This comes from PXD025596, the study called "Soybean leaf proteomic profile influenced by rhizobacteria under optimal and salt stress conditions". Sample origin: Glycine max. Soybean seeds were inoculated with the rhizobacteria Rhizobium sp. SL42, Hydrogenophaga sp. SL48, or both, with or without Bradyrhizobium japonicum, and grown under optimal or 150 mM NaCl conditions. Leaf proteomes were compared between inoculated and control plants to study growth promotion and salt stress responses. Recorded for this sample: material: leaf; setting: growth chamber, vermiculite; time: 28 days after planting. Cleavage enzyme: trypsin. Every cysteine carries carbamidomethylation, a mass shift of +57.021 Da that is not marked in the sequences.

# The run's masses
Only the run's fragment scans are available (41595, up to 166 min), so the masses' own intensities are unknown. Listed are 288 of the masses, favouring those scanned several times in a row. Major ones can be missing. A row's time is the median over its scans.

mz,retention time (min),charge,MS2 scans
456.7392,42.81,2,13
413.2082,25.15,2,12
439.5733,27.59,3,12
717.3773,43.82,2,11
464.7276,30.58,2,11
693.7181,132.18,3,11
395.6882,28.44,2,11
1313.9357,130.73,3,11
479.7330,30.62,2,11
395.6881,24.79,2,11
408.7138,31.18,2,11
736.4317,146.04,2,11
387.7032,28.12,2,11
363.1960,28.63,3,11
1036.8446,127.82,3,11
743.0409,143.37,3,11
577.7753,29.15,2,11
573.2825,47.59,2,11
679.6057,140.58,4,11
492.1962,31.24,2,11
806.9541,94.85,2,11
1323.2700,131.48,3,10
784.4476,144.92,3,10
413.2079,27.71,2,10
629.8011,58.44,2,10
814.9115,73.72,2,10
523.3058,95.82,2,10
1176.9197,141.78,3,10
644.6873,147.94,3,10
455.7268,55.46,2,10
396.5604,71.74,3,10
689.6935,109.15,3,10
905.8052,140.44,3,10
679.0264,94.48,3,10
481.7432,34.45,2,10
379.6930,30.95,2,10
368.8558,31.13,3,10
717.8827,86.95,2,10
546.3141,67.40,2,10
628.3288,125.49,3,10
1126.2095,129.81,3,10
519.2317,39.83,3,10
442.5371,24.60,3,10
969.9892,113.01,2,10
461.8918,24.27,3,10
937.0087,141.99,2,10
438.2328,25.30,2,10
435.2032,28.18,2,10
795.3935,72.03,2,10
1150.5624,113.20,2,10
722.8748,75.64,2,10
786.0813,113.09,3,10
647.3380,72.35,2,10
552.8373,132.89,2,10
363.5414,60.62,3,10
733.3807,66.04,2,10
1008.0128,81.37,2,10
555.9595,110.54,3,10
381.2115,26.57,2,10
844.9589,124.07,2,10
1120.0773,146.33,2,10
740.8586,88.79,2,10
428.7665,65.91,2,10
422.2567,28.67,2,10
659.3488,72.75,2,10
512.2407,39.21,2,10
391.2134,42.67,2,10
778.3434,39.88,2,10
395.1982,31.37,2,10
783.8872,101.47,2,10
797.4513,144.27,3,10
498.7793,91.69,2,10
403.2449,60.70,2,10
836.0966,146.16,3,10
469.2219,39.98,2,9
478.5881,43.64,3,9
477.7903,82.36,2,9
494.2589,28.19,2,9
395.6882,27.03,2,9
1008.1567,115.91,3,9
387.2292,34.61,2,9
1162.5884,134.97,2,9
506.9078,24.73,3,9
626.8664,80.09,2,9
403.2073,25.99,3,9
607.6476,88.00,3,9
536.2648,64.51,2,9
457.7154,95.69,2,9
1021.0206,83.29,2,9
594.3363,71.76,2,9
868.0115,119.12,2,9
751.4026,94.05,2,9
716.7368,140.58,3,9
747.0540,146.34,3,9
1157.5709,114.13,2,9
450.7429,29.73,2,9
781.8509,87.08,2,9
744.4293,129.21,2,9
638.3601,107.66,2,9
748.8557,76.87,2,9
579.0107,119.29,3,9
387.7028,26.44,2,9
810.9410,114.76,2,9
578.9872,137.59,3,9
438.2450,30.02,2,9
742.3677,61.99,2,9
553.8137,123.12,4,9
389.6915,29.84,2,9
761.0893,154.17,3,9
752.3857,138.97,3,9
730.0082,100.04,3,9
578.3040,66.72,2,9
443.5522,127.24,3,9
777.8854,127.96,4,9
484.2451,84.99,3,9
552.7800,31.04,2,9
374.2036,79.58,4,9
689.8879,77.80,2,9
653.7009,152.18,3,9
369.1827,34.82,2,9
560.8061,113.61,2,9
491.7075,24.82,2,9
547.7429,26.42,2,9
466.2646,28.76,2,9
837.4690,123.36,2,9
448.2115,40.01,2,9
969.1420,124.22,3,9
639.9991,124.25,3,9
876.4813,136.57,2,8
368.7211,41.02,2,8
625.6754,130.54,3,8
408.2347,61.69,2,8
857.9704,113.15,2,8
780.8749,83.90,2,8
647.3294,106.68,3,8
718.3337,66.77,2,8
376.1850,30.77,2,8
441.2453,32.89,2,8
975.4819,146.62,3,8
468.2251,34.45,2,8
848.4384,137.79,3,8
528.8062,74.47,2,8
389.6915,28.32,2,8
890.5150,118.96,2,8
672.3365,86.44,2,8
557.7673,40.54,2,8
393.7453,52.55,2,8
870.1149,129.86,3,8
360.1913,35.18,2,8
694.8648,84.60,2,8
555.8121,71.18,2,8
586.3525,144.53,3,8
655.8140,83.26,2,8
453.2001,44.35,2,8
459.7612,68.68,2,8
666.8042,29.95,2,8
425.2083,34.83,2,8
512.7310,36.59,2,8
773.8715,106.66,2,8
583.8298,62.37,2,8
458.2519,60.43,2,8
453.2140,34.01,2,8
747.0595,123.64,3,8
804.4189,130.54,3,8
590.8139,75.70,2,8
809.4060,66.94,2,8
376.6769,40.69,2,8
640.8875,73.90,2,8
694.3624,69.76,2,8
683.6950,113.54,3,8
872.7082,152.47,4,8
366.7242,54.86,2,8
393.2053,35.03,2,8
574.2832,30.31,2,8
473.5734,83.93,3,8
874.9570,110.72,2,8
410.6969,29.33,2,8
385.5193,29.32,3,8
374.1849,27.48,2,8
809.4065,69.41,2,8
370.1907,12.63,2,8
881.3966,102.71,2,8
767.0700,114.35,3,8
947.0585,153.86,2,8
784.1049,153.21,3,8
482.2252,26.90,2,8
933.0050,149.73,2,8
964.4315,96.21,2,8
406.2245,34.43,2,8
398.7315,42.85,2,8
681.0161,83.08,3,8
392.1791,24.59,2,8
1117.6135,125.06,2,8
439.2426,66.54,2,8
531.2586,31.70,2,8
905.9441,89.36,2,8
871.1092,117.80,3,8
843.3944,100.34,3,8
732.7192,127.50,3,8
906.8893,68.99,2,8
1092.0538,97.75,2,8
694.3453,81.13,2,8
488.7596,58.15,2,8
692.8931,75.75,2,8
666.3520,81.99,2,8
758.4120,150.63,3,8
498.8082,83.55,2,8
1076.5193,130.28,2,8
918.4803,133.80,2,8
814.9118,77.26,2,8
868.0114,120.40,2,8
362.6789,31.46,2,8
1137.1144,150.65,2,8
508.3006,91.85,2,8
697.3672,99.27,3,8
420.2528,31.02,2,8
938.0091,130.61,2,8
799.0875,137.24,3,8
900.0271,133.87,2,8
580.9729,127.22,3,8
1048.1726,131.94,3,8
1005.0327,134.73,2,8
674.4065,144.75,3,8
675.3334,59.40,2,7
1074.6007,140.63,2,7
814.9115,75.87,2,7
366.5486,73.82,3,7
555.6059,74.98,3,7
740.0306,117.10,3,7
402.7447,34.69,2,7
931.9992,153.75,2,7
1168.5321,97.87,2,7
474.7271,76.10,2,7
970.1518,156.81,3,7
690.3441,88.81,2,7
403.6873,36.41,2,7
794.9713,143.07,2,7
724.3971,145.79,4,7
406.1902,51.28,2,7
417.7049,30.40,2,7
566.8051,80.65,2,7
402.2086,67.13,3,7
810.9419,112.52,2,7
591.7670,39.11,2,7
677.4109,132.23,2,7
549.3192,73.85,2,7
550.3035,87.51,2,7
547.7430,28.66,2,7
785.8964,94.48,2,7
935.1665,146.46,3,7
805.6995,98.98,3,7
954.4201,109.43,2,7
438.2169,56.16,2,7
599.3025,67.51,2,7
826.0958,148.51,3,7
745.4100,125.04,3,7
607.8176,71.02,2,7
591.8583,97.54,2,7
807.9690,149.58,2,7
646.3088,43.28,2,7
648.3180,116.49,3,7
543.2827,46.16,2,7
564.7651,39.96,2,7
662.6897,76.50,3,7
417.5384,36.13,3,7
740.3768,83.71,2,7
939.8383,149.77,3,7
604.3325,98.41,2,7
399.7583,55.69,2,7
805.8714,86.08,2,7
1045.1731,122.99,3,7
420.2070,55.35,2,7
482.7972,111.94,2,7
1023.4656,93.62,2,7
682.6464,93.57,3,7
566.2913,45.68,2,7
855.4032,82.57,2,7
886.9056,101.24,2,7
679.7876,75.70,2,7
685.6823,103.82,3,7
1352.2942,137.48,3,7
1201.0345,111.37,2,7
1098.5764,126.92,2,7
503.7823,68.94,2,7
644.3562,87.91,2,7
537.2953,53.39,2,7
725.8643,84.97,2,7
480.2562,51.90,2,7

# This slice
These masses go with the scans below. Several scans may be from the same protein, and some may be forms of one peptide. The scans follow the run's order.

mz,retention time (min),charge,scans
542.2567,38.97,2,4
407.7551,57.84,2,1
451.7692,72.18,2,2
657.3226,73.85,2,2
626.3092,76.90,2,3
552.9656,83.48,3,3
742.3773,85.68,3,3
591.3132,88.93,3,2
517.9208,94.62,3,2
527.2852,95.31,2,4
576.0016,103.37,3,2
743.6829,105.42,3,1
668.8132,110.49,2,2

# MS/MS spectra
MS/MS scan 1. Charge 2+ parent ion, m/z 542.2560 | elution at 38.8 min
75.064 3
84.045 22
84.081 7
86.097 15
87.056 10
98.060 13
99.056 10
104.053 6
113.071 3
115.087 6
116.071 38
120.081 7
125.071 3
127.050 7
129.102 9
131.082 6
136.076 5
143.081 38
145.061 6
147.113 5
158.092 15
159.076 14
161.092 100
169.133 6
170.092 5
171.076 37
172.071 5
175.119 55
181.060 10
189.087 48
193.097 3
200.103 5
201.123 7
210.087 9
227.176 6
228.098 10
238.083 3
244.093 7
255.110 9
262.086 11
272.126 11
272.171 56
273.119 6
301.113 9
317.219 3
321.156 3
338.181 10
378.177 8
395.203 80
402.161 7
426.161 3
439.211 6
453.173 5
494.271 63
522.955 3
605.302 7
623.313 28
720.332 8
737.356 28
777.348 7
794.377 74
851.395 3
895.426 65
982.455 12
Call: TSTGNEVGYR (very high, 99%)
Source protein: Amine oxidase (LOC100819571, I1J635)
Fragment matches: 175.119: y1; 338.181: y2; 395.203: y3; 494.271: y4; 623.313: y5; 737.356: y6; 794.377: y7; 895.426: y8; 982.455: y9; 189.087: b2; 158.092: y1-17; 321.156: y2-17; 378.177: y3-17; 605.302: y5-18; 720.332: y6-17; 777.348: y7-17; 439.211: y8-18^2+; 171.076: b2-18; 272.126: b3-18; 161.092: a2; 131.082: internal-TG-28; 159.076: internal-TG; 172.071: internal-GN; 244.093: internal-NE; 255.110: internal-TGN-18; 273.119: internal-TGN; 301.113: internal-GNE; 402.161: internal-TGNE; 84.045: imm. E-18; 87.056: imm. N; 136.076: imm. Y

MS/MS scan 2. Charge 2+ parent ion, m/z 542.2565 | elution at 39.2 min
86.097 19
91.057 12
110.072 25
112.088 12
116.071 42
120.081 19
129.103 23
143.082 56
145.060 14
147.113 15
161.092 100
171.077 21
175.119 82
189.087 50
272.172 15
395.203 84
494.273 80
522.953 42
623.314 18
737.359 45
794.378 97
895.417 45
The same precursor as scan 1 and at about the same time. Recurring here: that scan's b2, y1, y3, y4, y5, y6, y7 and y8.
Call: TSTGNEVGYR (very high, 99%)
Source protein: Amine oxidase (LOC100819571, I1J635)
Fragment matches: 175.119: y1; 395.203: y3; 494.273: y4; 623.314: y5; 737.359: y6; 794.378: y7; 895.417: y8; 189.087: b2; 171.077: b2-18; 161.092: a2; 112.088: imm. R-17

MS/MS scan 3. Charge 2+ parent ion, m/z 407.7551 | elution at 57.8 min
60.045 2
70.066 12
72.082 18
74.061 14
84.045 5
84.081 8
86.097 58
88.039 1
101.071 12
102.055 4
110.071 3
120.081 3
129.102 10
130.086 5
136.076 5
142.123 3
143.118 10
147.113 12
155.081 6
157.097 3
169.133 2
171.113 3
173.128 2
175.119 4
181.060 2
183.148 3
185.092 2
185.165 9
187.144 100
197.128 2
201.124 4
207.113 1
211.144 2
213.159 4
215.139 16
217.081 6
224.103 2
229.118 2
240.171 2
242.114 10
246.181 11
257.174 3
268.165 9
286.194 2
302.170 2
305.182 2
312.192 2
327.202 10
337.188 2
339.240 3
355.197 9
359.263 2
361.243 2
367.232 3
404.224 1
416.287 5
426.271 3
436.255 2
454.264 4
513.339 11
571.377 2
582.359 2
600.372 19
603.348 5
Call: TLSPGIVK (very high, 99%)
Source protein: Amine oxidase (LOC100819571, I1J635)
Fragment matches: 147.113: y1; 246.181: y2; 359.263: y3; 416.287: y4; 513.339: y5; 257.174: y5^2+; 600.372: y6; 215.139: b2; 302.170: b3; 129.102: y1-18; 130.086: y1-17; 582.359: y6-18; 197.128: b2-18; 74.061: a1; 187.144: a2; 143.118: internal-GI-28; 155.081: internal-PG; 157.097: internal-SP-28; 171.113: internal-GI; 173.128: internal-LS-28; 185.092: internal-SP; 185.165: internal-IV-28; 201.124: internal-LS; 213.159: internal-IV; 224.103: internal-SPG-18; 242.114: internal-SPG; 268.165: internal-PGI; 355.197: internal-LSPG; 367.232: internal-PGIV; 60.045: imm. S; 70.066: imm. P; 72.082: imm. V; 84.081: imm. K-17; 86.097: imm. L/I

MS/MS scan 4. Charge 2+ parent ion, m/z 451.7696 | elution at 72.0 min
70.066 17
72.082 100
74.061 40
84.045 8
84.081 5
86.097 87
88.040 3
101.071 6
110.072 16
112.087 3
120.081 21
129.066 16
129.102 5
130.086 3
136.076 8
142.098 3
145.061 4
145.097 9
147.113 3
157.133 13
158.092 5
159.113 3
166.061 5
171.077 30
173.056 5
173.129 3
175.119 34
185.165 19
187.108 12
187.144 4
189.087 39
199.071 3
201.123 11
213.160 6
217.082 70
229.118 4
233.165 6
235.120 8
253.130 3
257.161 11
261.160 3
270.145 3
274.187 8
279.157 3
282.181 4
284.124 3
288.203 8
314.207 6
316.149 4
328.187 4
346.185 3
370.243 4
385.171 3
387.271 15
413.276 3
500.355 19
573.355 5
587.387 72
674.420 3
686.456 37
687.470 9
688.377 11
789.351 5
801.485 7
Call: TDVSLIVR (very high, 99%)
Source protein: Amine oxidase (LOC100819571, I1J635)
Fragment matches: 175.119: y1; 274.187: y2; 387.271: y3; 500.355: y4; 587.387: y5; 686.456: y6; 801.485: y7; 217.082: b2; 316.149: b3; 158.092: y1-17; 257.161: y2-17; 370.243: y3-17; 199.071: b2-18; 385.171: b4-18; 74.061: a1; 189.087: a2; 159.113: internal-VS-28; 173.129: internal-SL-28; 185.165: internal-IV-28; 187.108: internal-VS; 201.123: internal-SL; 213.160: internal-IV; 314.207: internal-SLI; 413.276: internal-VSLI; 72.082: imm. V; 86.097: imm. L/I; 88.040: imm. D; 112.087: imm. R-17

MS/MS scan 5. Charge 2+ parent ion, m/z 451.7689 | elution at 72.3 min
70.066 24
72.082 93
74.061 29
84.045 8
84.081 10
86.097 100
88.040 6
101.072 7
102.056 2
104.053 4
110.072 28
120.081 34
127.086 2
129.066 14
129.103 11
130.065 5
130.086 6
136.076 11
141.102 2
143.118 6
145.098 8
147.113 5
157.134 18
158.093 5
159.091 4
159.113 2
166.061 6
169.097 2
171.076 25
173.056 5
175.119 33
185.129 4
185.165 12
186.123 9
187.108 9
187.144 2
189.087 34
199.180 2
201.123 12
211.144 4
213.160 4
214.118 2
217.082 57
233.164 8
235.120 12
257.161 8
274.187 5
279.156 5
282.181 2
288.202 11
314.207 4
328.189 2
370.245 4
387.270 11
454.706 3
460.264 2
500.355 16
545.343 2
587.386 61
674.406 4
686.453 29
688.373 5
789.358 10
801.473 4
The same precursor as scan 4 and at about the same time. Recurring here: that scan's b2, y1, y2, y3, y4, y5, y6 and y7.
Call: TDVSLIVR (very high, 99%)
Source protein: Amine oxidase (LOC100819571, I1J635)
Fragment matches: 175.119: y1; 274.187: y2; 387.270: y3; 500.355: y4; 587.386: y5; 686.453: y6; 801.473: y7; 217.082: b2; 158.093: y1-17; 257.161: y2-17; 370.245: y3-17; 74.061: a1; 189.087: a2; 159.113: internal-VS-28; 169.097: internal-VS-18; 185.165: internal-IV-28; 187.108: internal-VS; 201.123: internal-SL; 213.160: internal-IV; 314.207: internal-SLI; 72.082: imm. V; 86.097: imm. L/I; 88.040: imm. D

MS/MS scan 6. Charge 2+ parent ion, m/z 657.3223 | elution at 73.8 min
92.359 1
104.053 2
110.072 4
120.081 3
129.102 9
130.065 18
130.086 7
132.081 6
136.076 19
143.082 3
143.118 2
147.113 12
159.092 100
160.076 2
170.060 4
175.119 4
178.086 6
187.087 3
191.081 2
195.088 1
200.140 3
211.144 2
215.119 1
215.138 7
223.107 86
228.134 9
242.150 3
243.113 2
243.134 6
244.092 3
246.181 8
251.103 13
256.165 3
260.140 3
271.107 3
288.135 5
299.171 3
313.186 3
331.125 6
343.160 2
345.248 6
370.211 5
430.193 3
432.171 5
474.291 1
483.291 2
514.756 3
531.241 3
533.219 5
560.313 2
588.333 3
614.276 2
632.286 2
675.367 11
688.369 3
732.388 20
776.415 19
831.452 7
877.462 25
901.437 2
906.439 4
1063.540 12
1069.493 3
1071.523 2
Call: SYWTTSNEVVK (very high, 99%)
Source protein: Amine oxidase (LOC100819571, I1J635)
Fragment matches: 147.113: y1; 246.181: y2; 345.248: y3; 474.291: y4; 588.333: y5; 675.367: y6; 776.415: y7; 877.462: y8; 1063.540: y9; 251.103: b2; 129.102: y1-18; 130.086: y1-17; 223.107: a2; 244.092: internal-NE; 260.140: internal-WT-28; 288.135: internal-WT; 331.125: internal-SNE; 343.160: internal-NEV; 430.193: internal-SNEV; 432.171: internal-TSNE; 136.076: imm. Y; 159.092: imm. W

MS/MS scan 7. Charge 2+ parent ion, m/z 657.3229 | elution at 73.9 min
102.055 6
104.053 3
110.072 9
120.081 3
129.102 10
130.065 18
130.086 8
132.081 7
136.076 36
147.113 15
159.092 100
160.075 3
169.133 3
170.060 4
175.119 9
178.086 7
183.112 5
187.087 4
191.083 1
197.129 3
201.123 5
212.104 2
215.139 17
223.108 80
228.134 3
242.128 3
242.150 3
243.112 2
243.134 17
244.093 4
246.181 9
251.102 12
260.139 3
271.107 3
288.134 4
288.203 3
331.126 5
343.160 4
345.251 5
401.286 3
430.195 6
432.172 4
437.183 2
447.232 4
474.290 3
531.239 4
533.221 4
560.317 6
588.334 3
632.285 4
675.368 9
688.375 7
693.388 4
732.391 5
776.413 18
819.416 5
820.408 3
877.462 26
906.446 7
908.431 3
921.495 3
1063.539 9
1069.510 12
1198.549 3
Same precursor as scan 6 and at about the same time. Recurring here: scan 6's y2, y3, y4, y5, y6, y7, y8 and y9.
Call: SYWTTSNEVVK (very high, 99%)
Source protein: Amine oxidase (LOC100819571, I1J635)
Fragment matches: 147.113: y1; 246.181: y2; 345.251: y3; 474.290: y4; 588.334: y5; 675.368: y6; 776.413: y7; 877.462: y8; 1063.539: y9; 251.102: b2; 437.183: b3; 129.102: y1-18; 130.086: y1-17; 223.108: a2; 244.093: internal-NE; 260.139: internal-WT-28; 288.134: internal-WT; 331.126: internal-SNE; 343.160: internal-NEV; 430.195: internal-SNEV; 432.172: internal-TSNE; 102.055: imm. E; 136.076: imm. Y; 159.092: imm. W

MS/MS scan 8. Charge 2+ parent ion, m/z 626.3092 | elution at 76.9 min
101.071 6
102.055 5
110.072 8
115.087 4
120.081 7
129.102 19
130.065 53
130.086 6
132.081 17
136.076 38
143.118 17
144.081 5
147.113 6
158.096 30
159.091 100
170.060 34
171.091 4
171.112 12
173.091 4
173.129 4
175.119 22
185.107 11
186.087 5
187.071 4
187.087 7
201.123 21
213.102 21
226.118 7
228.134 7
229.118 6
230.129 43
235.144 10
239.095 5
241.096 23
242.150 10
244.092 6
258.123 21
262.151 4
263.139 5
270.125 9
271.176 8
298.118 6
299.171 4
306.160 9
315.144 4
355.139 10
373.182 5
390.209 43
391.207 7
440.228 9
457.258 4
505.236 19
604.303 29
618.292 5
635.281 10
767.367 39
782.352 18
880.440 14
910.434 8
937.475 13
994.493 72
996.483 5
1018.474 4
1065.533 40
Call: WAGGLYVDQSR (very high, 99%)
Source protein: Amine oxidase (LOC100819571, I1J635)
Fragment matches: 175.119: y1; 262.151: y2; 390.209: y3; 505.236: y4; 604.303: y5; 767.367: y6; 937.475: y8; 994.493: y9; 1065.533: y10; 258.123: b2; 315.144: b3; 373.182: y3-17; 230.129: a2; 143.118: internal-GL-28; 171.112: internal-GL; 186.087: internal-AGG; 228.134: internal-GGL; 235.144: internal-YV-28; 244.092: internal-DQ; 263.139: internal-YV; 299.171: internal-AGGL; 101.071: imm. Q; 136.076: imm. Y; 159.091: imm. W

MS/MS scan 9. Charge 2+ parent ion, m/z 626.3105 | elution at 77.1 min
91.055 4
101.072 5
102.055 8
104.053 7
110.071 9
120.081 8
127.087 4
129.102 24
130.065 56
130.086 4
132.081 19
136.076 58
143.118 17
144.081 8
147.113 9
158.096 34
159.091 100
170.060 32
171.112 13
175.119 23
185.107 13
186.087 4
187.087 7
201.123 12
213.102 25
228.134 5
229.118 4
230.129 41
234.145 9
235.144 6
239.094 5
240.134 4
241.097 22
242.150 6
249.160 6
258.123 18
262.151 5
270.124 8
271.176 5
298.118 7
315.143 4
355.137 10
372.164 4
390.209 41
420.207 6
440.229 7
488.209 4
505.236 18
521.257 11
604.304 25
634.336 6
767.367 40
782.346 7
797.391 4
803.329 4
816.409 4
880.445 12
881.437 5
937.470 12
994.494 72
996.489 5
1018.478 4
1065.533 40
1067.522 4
Same precursor as scan 8 and at about the same time. The peaks in common include scan 8's y2, y3, y4, y5, y6, y8, y9 and y10.
Call: WAGGLYVDQSR (very high, 99%)
Source protein: Amine oxidase (LOC100819571, I1J635)
Fragment matches: 175.119: y1; 262.151: y2; 390.209: y3; 505.236: y4; 604.304: y5; 767.367: y6; 880.445: y7; 937.470: y8; 994.494: y9; 1065.533: y10; 258.123: b2; 315.143: b3; 372.164: b4; 488.209: y4-17; 230.129: a2; 143.118: internal-GL-28; 171.112: internal-GL; 186.087: internal-AGG; 228.134: internal-GGL; 101.072: imm. Q; 136.076: imm. Y; 159.091: imm. W
Probably co-isolated: MKEGQNDIYYITGESK [z=3] - 147.113: y1; 234.145: y2; 420.207: y4; 521.257: y5; 634.336: y6; 803.329: b7

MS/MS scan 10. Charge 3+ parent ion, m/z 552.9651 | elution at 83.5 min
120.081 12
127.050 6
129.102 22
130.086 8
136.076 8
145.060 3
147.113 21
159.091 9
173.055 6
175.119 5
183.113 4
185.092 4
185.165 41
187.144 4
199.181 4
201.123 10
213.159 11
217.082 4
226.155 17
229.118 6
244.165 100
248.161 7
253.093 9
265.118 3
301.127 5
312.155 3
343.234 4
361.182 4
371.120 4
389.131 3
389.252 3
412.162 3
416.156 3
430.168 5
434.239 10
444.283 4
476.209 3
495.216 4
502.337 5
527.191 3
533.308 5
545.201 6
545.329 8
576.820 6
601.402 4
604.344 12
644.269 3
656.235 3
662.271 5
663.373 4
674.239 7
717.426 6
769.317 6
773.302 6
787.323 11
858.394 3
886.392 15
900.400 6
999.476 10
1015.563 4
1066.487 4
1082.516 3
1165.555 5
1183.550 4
Call: IVEYHDELITTVPK (very high, 99%)
Source protein: Amine oxidase (LOC100819571, I1J635)
Fragment matches: 147.113: y1; 244.165: y2; 343.234: y3; 444.283: y4; 545.329: y5; 1015.563: y9; 576.820: y10^2+; 213.159: b2; 886.392: b7; 999.476: b8; 129.102: y1-18; 130.086: y1-17; 226.155: y2-18; 185.165: a2; 858.394: a7; 183.113: internal-TV-18; 201.123: internal-TV; 229.118: internal-VE; 253.093: internal-HD; 301.127: internal-YH; 412.162: internal-EYH-18; 416.156: internal-YHD; 430.168: internal-EYH; 495.216: internal-HDEL; 545.201: internal-EYHD; 136.076: imm. Y

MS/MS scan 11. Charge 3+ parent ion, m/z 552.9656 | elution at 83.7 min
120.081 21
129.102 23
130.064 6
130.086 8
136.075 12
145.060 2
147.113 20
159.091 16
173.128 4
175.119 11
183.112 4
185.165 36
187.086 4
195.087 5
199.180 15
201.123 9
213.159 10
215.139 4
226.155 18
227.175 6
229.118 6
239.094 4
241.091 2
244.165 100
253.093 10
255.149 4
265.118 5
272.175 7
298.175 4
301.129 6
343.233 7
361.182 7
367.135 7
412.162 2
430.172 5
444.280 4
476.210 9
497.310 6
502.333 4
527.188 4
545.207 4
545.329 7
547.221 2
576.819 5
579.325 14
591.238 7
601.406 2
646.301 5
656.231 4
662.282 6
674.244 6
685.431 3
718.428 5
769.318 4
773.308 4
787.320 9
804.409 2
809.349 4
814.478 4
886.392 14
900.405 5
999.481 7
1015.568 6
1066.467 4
Same precursor as scan 10 and at about the same time. The peaks in common include that scan's b8, y1, y2, y3, y4, y5, y9 and y10^2+.
Call: IVEYHDELITTVPK (very high, 99%)
Source protein: Amine oxidase (LOC100819571, I1J635)
Fragment matches: 147.113: y1; 244.165: y2; 343.233: y3; 444.280: y4; 545.329: y5; 1015.568: y9; 576.819: y10^2+; 213.159: b2; 886.392: b7; 999.481: b8; 129.102: y1-18; 130.086: y1-17; 226.155: y2-18; 185.165: a2; 173.128: internal-TV-28; 183.112: internal-TV-18; 199.180: internal-LI-28; 201.123: internal-TV; 215.139: internal-IT; 227.175: internal-LI; 229.118: internal-VE; 253.093: internal-HD; 298.175: internal-TVP; 301.129: internal-YH; 412.162: internal-EYH-18; 430.172: internal-EYH; 136.075: imm. Y

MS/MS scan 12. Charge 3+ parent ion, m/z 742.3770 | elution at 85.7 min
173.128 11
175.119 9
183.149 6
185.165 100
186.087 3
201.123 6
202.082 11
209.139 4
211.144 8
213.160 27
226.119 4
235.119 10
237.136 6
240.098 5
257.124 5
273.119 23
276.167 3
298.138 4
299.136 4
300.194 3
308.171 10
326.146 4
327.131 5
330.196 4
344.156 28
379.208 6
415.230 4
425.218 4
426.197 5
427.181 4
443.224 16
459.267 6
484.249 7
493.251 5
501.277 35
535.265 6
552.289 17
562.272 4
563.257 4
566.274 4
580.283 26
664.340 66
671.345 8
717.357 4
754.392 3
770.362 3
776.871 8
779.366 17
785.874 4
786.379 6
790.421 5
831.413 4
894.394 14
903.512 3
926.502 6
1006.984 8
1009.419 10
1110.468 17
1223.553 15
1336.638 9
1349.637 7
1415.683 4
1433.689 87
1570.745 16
Call: LVSNAAVHPLLTDDDYPQTR (very high, 99%)
Source protein: Amine oxidase (LOC100819571, I1J635)
Fragment matches: 175.119: y1; 276.167: y2; 501.277: y4; 664.340: y5; 779.366: y6; 894.394: y7; 1009.419: y8; 1110.468: y9; 1223.553: y10; 1336.638: y11; 1433.689: y12; 1570.745: y13; 785.874: y13^2+; 1006.984: y18^2+; 213.160: b2; 300.194: b3; 484.249: y4-17; 1415.683: y12-18; 776.871: y13-18^2+; 185.165: a2; 183.149: internal-PL-28; 186.087: internal-NA; 202.082: internal-SN; 209.139: internal-VH-28; 211.144: internal-PL; 226.119: internal-PQ; 235.119: internal-HP; 237.136: internal-VH; 257.124: internal-NAA; 273.119: internal-SNA; 308.171: internal-AVH; 344.156: internal-SNAA; 379.208: internal-AAVH; 786.379: y13^2+ 13C

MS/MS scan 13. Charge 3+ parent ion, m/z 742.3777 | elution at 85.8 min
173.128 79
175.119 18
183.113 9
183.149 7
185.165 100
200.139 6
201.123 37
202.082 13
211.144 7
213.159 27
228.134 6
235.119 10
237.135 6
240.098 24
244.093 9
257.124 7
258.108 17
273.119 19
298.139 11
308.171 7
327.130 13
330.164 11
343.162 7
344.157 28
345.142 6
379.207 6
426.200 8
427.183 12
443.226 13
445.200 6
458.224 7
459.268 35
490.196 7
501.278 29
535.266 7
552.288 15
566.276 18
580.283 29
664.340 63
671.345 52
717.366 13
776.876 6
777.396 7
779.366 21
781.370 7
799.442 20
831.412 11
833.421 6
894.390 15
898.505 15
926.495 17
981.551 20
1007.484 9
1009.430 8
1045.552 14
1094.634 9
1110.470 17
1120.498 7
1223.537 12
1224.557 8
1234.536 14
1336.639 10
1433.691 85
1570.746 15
The same precursor as scan 12 and at about the same time. Shared peaks include scan 12's y5, y6, y7, y8, y9, y11, y12 and y13.
Call: LVSNAAVHPLLTDDDYPQTR (very high, 99%)
Source protein: Amine oxidase (LOC100819571, I1J635)
Fragment matches: 175.119: y1; 501.278: y4; 664.340: y5; 779.366: y6; 894.390: y7; 1009.430: y8; 1110.470: y9; 1336.639: y11; 1433.691: y12; 1570.746: y13; 213.159: b2; 776.876: y13-18^2+; 185.165: a2; 257.124: internal-NAA; 273.119: internal-SNA; 308.171: internal-AVH; 330.164: internal-LTD; 344.157: internal-SNAA; 379.207: internal-AAVH

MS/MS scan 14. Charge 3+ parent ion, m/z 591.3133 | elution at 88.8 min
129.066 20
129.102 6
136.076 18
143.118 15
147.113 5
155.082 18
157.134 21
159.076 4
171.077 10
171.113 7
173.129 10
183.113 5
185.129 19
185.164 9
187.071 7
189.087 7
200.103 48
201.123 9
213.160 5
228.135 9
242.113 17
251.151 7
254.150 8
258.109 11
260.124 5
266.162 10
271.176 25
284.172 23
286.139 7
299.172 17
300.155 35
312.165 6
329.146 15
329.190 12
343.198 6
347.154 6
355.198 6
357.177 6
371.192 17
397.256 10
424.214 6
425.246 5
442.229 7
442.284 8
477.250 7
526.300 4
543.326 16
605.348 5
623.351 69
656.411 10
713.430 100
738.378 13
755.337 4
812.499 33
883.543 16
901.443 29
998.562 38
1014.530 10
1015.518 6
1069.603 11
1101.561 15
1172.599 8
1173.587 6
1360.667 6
Call: AGAVISTASIYDPELHK (very high, 99%)
Source protein: Amine oxidase (LOC100819571, I1J635)
Fragment matches: 147.113: y1; 284.172: y2; 397.256: y3; 526.300: y4; 623.351: y5; 738.378: y6; 901.443: y7; 1014.530: y8; 1101.561: y9; 1172.599: y10; 1360.667: y12; 129.066: b2; 200.103: b3; 299.172: b4; 129.102: y1-18; 266.162: y2-18; 271.176: a4; 228.135: internal-GAV; 242.113: internal-STA-18; 260.124: internal-STA; 347.154: internal-STAS; 477.250: internal-PELH; 136.076: imm. Y
Probably co-isolated: LADAVGLTLGPR [z=2] - 185.129: b2; 300.155: b3; 371.192: b4; 543.326: y5; 656.411: y6; 713.430: y7; 812.499: y8; 998.562: y10; 1069.603: y11

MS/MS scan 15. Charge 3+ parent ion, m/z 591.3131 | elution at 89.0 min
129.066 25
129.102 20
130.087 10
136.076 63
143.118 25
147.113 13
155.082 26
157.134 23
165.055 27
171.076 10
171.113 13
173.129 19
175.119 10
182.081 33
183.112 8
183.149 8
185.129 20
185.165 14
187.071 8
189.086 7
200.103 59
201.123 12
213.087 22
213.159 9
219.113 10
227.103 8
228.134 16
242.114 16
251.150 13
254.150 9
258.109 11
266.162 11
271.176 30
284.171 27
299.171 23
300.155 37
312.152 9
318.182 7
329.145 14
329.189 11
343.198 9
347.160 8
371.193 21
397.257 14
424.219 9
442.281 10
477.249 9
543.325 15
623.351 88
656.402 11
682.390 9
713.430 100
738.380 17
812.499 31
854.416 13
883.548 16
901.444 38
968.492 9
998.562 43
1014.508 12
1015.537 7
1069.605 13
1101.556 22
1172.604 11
Same precursor as scan 14 and at about the same time. The peaks in common include that scan's y1, y2, y3, y5, y6, y7, y9 and y10.
Call: AGAVISTASIYDPELHK (very high, 99%)
Source protein: Amine oxidase (LOC100819571, I1J635)
Fragment matches: 147.113: y1; 284.171: y2; 397.257: y3; 623.351: y5; 738.380: y6; 901.444: y7; 1101.556: y9; 1172.604: y10; 129.066: b2; 200.103: b3; 299.171: b4; 129.102: y1-18; 130.087: y1-17; 266.162: y2-18; 271.176: a4; 228.134: internal-GAV; 136.076: imm. Y
Probably co-isolated: LADAVGLTLGPR [z=2] - 175.119: y1; 185.129: b2; 300.155: b3; 371.193: b4; 543.325: y5; 713.430: y7; 812.499: y8; 998.562: y10; 1069.605: y11

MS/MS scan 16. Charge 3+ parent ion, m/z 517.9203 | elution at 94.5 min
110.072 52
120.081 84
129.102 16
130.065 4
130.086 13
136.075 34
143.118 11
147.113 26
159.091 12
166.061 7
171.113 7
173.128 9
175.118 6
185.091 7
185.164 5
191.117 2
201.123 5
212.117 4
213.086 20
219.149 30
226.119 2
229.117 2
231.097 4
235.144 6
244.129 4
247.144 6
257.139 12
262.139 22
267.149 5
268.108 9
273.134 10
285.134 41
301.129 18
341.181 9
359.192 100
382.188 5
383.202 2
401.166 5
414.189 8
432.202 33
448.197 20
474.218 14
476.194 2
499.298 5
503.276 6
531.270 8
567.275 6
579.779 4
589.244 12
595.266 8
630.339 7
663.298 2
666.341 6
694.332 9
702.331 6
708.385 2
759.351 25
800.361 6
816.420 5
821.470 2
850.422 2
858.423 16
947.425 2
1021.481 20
Call: VFFHYVGLDDPDK (very high, 99%)
Source protein: Amine oxidase (LOC100819571, I1J635)
Fragment matches: 147.113: y1; 262.139: y2; 359.192: y3; 474.218: y4; 589.244: y5; 702.331: y6; 759.351: y7; 858.423: y8; 1021.481: y9; 579.779: y10^2+; 247.144: b2; 531.270: b4; 694.332: b5; 850.422: b7; 129.102: y1-18; 130.086: y1-17; 244.129: y2-18; 341.181: y3-18; 219.149: a2; 503.276: a4; 666.341: a5; 143.118: internal-GL-28; 171.113: internal-GL; 185.091: internal-DP-28; 201.123: internal-LD-28; 213.086: internal-DP; 229.117: internal-LD; 257.139: internal-FH-28; 273.134: internal-HY-28; 285.134: internal-FH; 301.129: internal-HY; 401.166: internal-GLDD; 432.202: internal-FFH; 448.197: internal-FHY; 595.266: internal-FFHY; 110.072: imm. H; 120.081: imm. F; 136.075: imm. Y

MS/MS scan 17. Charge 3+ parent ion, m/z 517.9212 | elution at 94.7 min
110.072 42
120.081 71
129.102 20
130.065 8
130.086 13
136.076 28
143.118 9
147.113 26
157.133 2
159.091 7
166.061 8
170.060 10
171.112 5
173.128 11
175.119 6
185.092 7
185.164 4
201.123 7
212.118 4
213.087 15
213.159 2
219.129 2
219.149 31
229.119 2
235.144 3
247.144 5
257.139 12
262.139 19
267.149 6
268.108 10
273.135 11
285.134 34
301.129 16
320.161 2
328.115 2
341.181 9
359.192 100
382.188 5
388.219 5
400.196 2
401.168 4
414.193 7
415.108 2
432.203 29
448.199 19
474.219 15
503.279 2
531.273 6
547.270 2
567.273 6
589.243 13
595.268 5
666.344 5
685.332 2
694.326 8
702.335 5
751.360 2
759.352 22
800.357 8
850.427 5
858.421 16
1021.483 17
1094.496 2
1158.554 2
Same precursor as scan 16 and at about the same time. The peaks in common include scan 16's y2, y3, y4, y5, y6, y7, y8 and y9.
Call: VFFHYVGLDDPDK (very high, 99%)
Source protein: Amine oxidase (LOC100819571, I1J635)
Fragment matches: 147.113: y1; 262.139: y2; 359.192: y3; 474.219: y4; 589.243: y5; 702.335: y6; 759.352: y7; 858.421: y8; 1021.483: y9; 1158.554: y10; 247.144: b2; 531.273: b4; 694.326: b5; 850.427: b7; 129.102: y1-18; 130.086: y1-17; 341.181: y3-18; 219.149: a2; 503.279: a4; 666.344: a5; 143.118: internal-GL-28; 171.112: internal-GL; 185.092: internal-DP-28; 201.123: internal-LD-28; 213.087: internal-DP; 229.119: internal-LD; 257.139: internal-FH-28; 273.135: internal-HY-28; 285.134: internal-FH; 301.129: internal-HY; 320.161: internal-YVG; 328.115: internal-DDP; 400.196: internal-HYV; 401.168: internal-GLDD; 432.203: internal-FFH; 448.199: internal-FHY; 547.270: internal-FHYV; 595.268: internal-FFHY; 110.072: imm. H; 120.081: imm. F; 136.076: imm. Y

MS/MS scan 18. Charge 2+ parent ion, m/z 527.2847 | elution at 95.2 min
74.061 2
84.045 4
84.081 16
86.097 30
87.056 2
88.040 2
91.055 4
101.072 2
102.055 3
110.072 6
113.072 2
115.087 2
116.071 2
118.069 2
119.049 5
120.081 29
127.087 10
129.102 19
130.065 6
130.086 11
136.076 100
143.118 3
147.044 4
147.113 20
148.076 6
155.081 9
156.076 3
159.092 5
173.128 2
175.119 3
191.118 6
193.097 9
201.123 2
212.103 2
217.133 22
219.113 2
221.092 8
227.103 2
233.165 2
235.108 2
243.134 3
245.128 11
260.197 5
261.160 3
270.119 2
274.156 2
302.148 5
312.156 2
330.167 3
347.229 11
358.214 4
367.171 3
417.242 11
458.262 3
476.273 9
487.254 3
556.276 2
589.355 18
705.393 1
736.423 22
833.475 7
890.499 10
Call: YGPFLESLK (very high, 99%)
Source protein: Amine oxidase (LOC100819571, I1J635)
Fragment matches: 147.113: y1; 260.197: y2; 347.229: y3; 476.273: y4; 589.355: y5; 736.423: y6; 833.475: y7; 417.242: y7^2+; 890.499: y8; 221.092: b2; 129.102: y1-18; 130.086: y1-17; 458.262: y4-18; 193.097: a2; 127.087: internal-GP-28; 155.081: internal-GP; 173.128: internal-SL-28; 201.123: internal-SL; 217.133: internal-PF-28; 233.165: internal-FL-28; 243.134: internal-LE; 245.128: internal-PF; 261.160: internal-FL; 302.148: internal-GPF; 312.156: internal-LES-18; 330.167: internal-LES; 358.214: internal-PFL; 487.254: internal-PFLE; 84.045: imm. E-18; 84.081: imm. K-17; 86.097: imm. L/I; 102.055: imm. E; 120.081: imm. F; 136.076: imm. Y

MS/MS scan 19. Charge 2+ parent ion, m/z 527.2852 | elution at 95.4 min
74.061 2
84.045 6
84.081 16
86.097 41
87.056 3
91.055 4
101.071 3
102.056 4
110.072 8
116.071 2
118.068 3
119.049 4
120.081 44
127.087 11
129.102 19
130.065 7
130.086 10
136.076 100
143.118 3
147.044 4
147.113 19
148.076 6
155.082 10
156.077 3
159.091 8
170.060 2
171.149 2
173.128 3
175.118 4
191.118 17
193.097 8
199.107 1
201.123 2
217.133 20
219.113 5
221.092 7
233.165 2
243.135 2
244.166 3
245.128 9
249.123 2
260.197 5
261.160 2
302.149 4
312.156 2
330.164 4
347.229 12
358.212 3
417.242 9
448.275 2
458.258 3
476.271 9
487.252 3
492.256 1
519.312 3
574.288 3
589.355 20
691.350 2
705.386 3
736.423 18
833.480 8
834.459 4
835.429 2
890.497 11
Same precursor as scan 18 and at about the same time. Shared peaks include that scan's y2, y3, y4, y5, y6, y7, y7^2+ and y8.
Call: YGPFLESLK (very high, 99%)
Source protein: Amine oxidase (LOC100819571, I1J635)
Fragment matches: 147.113: y1; 260.197: y2; 347.229: y3; 476.271: y4; 589.355: y5; 736.423: y6; 833.480: y7; 417.242: y7^2+; 890.497: y8; 221.092: b2; 129.102: y1-18; 130.086: y1-17; 458.258: y4-18; 193.097: a2; 127.087: internal-GP-28; 155.082: internal-GP; 173.128: internal-SL-28; 201.123: internal-SL; 217.133: internal-PF-28; 233.165: internal-FL-28; 243.135: internal-LE; 245.128: internal-PF; 261.160: internal-FL; 302.149: internal-GPF; 312.156: internal-LES-18; 330.164: internal-LES; 358.212: internal-PFL; 487.252: internal-PFLE; 574.288: internal-PFLES; 84.045: imm. E-18; 84.081: imm. K-17; 86.097: imm. L/I; 102.056: imm. E; 120.081: imm. F; 136.076: imm. Y

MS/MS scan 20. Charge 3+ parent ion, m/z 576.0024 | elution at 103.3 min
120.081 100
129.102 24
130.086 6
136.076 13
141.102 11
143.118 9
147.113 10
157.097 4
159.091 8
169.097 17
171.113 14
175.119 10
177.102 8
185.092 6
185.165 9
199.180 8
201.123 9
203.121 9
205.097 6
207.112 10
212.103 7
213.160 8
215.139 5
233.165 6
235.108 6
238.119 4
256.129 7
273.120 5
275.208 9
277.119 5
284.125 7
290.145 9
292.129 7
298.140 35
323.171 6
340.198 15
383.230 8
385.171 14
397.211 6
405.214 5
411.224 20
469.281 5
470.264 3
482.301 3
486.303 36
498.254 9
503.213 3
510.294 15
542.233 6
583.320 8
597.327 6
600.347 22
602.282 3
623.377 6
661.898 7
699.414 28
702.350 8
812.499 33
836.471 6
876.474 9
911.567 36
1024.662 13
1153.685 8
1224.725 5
Call: LGFSPAEIVIVNPNKK (very high, 99%)
Source protein: Amine oxidase (LOC100819571, I1J635)
Fragment matches: 147.113: y1; 275.208: y2; 486.303: y4; 600.347: y5; 699.414: y6; 812.499: y7; 911.567: y8; 1153.685: y10; 1224.725: y11; 171.113: b2; 405.214: b4; 702.350: b7; 129.102: y1-18; 130.086: y1-17; 469.281: y4-17; 583.320: y5-17; 143.118: a2; 141.102: internal-PA-28; 157.097: internal-SP-28; 169.097: internal-PA; 177.102: internal-GF-28; 185.092: internal-SP; 185.165: internal-IV-28; 205.097: internal-GF; 207.112: internal-FS-28; 212.103: internal-NP; 213.160: internal-IV; 235.108: internal-FS; 238.119: internal-SPA-18; 256.129: internal-SPA; 292.129: internal-GFS; 298.140: internal-PAE; 340.198: internal-PNK; 385.171: internal-SPAE; 411.224: internal-PAEI; 510.294: internal-PAEIV; 623.377: internal-PAEIVI; 120.081: imm. F

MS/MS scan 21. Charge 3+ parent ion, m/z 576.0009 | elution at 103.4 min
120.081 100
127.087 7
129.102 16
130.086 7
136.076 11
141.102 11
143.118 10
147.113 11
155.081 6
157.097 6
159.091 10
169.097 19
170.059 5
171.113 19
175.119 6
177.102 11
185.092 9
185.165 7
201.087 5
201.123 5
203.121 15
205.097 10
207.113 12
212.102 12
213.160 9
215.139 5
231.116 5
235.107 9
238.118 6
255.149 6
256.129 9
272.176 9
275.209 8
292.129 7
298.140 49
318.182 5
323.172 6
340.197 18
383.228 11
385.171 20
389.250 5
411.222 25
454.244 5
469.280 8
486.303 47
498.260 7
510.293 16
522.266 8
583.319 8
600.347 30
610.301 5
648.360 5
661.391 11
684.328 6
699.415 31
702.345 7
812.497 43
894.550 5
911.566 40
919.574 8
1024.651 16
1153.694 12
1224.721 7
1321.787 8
Same precursor as scan 20 and at about the same time. The peaks in common include scan 20's y2, y4, y5, y6, y7, y8, y10 and y11.
Call: LGFSPAEIVIVNPNKK (very high, 99%)
Source protein: Amine oxidase (LOC100819571, I1J635)
Fragment matches: 147.113: y1; 275.209: y2; 389.250: y3; 486.303: y4; 600.347: y5; 699.415: y6; 812.497: y7; 911.566: y8; 1024.651: y9; 1153.694: y10; 1224.721: y11; 1321.787: y12; 661.391: y12^2+; 171.113: b2; 318.182: b3; 702.345: b7; 129.102: y1-18; 130.086: y1-17; 469.280: y4-17; 583.319: y5-17; 143.118: a2; 141.102: internal-PA-28; 157.097: internal-SP-28; 169.097: internal-PA; 177.102: internal-GF-28; 185.092: internal-SP; 185.165: internal-IV-28; 201.087: internal-AE; 205.097: internal-GF; 207.113: internal-FS-28; 212.102: internal-NP; 213.160: internal-IV; 235.107: internal-FS; 238.118: internal-SPA-18; 256.129: internal-SPA; 292.129: internal-GFS; 298.140: internal-PAE; 340.197: internal-PNK; 385.171: internal-SPAE; 411.222: internal-PAEI; 454.244: internal-NPNK; 510.293: internal-PAEIV; 120.081: imm. F

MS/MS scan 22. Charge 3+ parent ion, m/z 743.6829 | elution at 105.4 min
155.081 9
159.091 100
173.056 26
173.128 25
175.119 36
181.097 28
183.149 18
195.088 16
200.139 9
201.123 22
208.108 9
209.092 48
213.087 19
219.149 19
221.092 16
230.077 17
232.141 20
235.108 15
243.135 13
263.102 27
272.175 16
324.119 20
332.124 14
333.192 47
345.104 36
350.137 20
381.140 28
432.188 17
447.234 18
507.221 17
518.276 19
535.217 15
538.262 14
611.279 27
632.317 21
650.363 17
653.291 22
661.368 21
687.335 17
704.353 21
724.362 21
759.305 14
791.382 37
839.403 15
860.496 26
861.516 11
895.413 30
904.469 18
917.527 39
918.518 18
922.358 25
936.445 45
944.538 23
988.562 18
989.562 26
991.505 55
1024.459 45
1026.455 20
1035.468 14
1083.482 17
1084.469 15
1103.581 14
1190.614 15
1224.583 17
Call: QPDGPGYTLDGHSISWANWK (high, 90%)
Source protein: Amine oxidase (LOC100819571, I1J635)
Fragment matches: 333.192: y2; 447.234: y3; 518.276: y4; 704.353: y5; 791.382: y6; 904.469: y7; 991.505: y8; 839.403: y14^2+; 687.335: y5-17; 936.445: y17-17^2+; 208.108: b2-18; 209.092: b2-17; 324.119: b3-17; 381.140: b4-17; 535.217: b6-17; 1026.455: b10-18; 1083.482: b11-18; 1084.469: b11-17; 159.091: imm. W

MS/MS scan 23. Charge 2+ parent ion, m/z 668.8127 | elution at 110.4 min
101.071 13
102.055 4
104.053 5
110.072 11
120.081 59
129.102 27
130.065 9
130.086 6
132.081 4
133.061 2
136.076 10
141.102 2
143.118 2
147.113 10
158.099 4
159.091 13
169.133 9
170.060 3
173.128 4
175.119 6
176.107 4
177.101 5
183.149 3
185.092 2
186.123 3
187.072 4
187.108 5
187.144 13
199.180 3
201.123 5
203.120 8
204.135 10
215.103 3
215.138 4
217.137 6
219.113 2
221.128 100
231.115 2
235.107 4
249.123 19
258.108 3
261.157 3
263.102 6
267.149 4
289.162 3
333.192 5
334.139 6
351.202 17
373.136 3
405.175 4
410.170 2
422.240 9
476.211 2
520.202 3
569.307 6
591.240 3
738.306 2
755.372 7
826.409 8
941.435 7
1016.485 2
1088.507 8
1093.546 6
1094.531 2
Call: TFFDAGEFAFGK (very high, 99%)
Source protein: Amine oxidase (LOC100819571, I1J635)
Fragment matches: 147.113: y1; 204.135: y2; 351.202: y3; 422.240: y4; 569.307: y5; 755.372: y7; 826.409: y8; 941.435: y9; 1088.507: y10; 249.123: b2; 129.102: y1-18; 130.086: y1-17; 186.123: y2-18; 187.108: y2-17; 333.192: y3-18; 231.115: b2-18; 221.128: a2; 187.072: internal-DA; 219.113: internal-FA; 235.107: internal-FD-28; 258.108: internal-AGE; 263.102: internal-FD; 334.139: internal-FDA; 373.136: internal-DAGE; 405.175: internal-AGEF; 410.170: internal-FFD; 102.055: imm. E; 120.081: imm. F

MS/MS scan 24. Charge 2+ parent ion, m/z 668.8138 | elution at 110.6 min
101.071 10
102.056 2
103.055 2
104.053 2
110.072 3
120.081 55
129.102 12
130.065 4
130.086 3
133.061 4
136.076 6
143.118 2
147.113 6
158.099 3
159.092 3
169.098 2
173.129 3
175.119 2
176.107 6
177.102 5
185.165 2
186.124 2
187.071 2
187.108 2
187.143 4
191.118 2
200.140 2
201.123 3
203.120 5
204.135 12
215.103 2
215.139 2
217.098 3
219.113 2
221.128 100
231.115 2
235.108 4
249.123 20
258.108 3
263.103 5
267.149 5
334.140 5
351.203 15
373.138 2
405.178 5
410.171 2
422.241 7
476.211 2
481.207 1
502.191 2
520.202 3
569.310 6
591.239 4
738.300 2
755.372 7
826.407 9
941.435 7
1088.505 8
Same precursor as scan 23 and at about the same time. Shared peaks include scan 23's y2, y3, y4, y5, y7, y8, y9 and y10.
Call: TFFDAGEFAFGK (very high, 99%)
Source protein: Amine oxidase (LOC100819571, I1J635)
Fragment matches: 147.113: y1; 204.135: y2; 351.203: y3; 422.241: y4; 569.310: y5; 755.372: y7; 826.407: y8; 941.435: y9; 1088.505: y10; 249.123: b2; 129.102: y1-18; 130.086: y1-17; 186.124: y2-18; 187.108: y2-17; 231.115: b2-18; 221.128: a2; 187.071: internal-DA; 191.118: internal-FA-28; 219.113: internal-FA; 235.108: internal-FD-28; 258.108: internal-AGE; 263.103: internal-FD; 334.140: internal-FDA; 373.138: internal-DAGE; 405.178: internal-AGEF; 410.171: internal-FFD; 481.207: internal-FFDA; 102.056: imm. E; 120.081: imm. F

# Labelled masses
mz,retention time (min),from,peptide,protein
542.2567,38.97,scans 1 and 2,TSTGNEVGYR,Amine oxidase (I1J635)
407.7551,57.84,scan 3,TLSPGIVK,Amine oxidase (I1J635)
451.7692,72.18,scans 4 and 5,TDVSLIVR,Amine oxidase (I1J635)
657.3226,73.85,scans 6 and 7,SYWTTSNEVVK,Amine oxidase (I1J635)
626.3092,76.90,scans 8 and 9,WAGGLYVDQSR,Amine oxidase (I1J635)
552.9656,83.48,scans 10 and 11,IVEYHDELITTVPK,Amine oxidase (I1J635)
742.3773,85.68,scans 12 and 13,LVSNAAVHPLLTDDDYPQTR,Amine oxidase (I1J635)
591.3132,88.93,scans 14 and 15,AGAVISTASIYDPELHK,Amine oxidase (I1J635)
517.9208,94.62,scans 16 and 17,VFFHYVGLDDPDK,Amine oxidase (I1J635)
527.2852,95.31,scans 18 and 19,YGPFLESLK,Amine oxidase (I1J635)
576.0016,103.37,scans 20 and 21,LGFSPAEIVIVNPNKK,Amine oxidase (I1J635)
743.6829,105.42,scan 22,QPDGPGYTLDGHSISWANWK,Amine oxidase (I1J635)
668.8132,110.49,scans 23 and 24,TFFDAGEFAFGK,Amine oxidase (I1J635)

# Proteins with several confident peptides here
- Scans 1, 2, 3, 4, 5, 6, 7, 8, 9, 10, 11, 12, 13, 14, 15, 16, 17, 18, 19, 20, 21, 22, 23 and 24: 13 peptides of Amine oxidase (LOC100819571, I1J635). These scans cover residues 60-72, 141-149, 209-222, 248-267, 276-292, 320-331, 394-401, 502-512, 521-566, 585-595 and 658-665 of its 672 residues.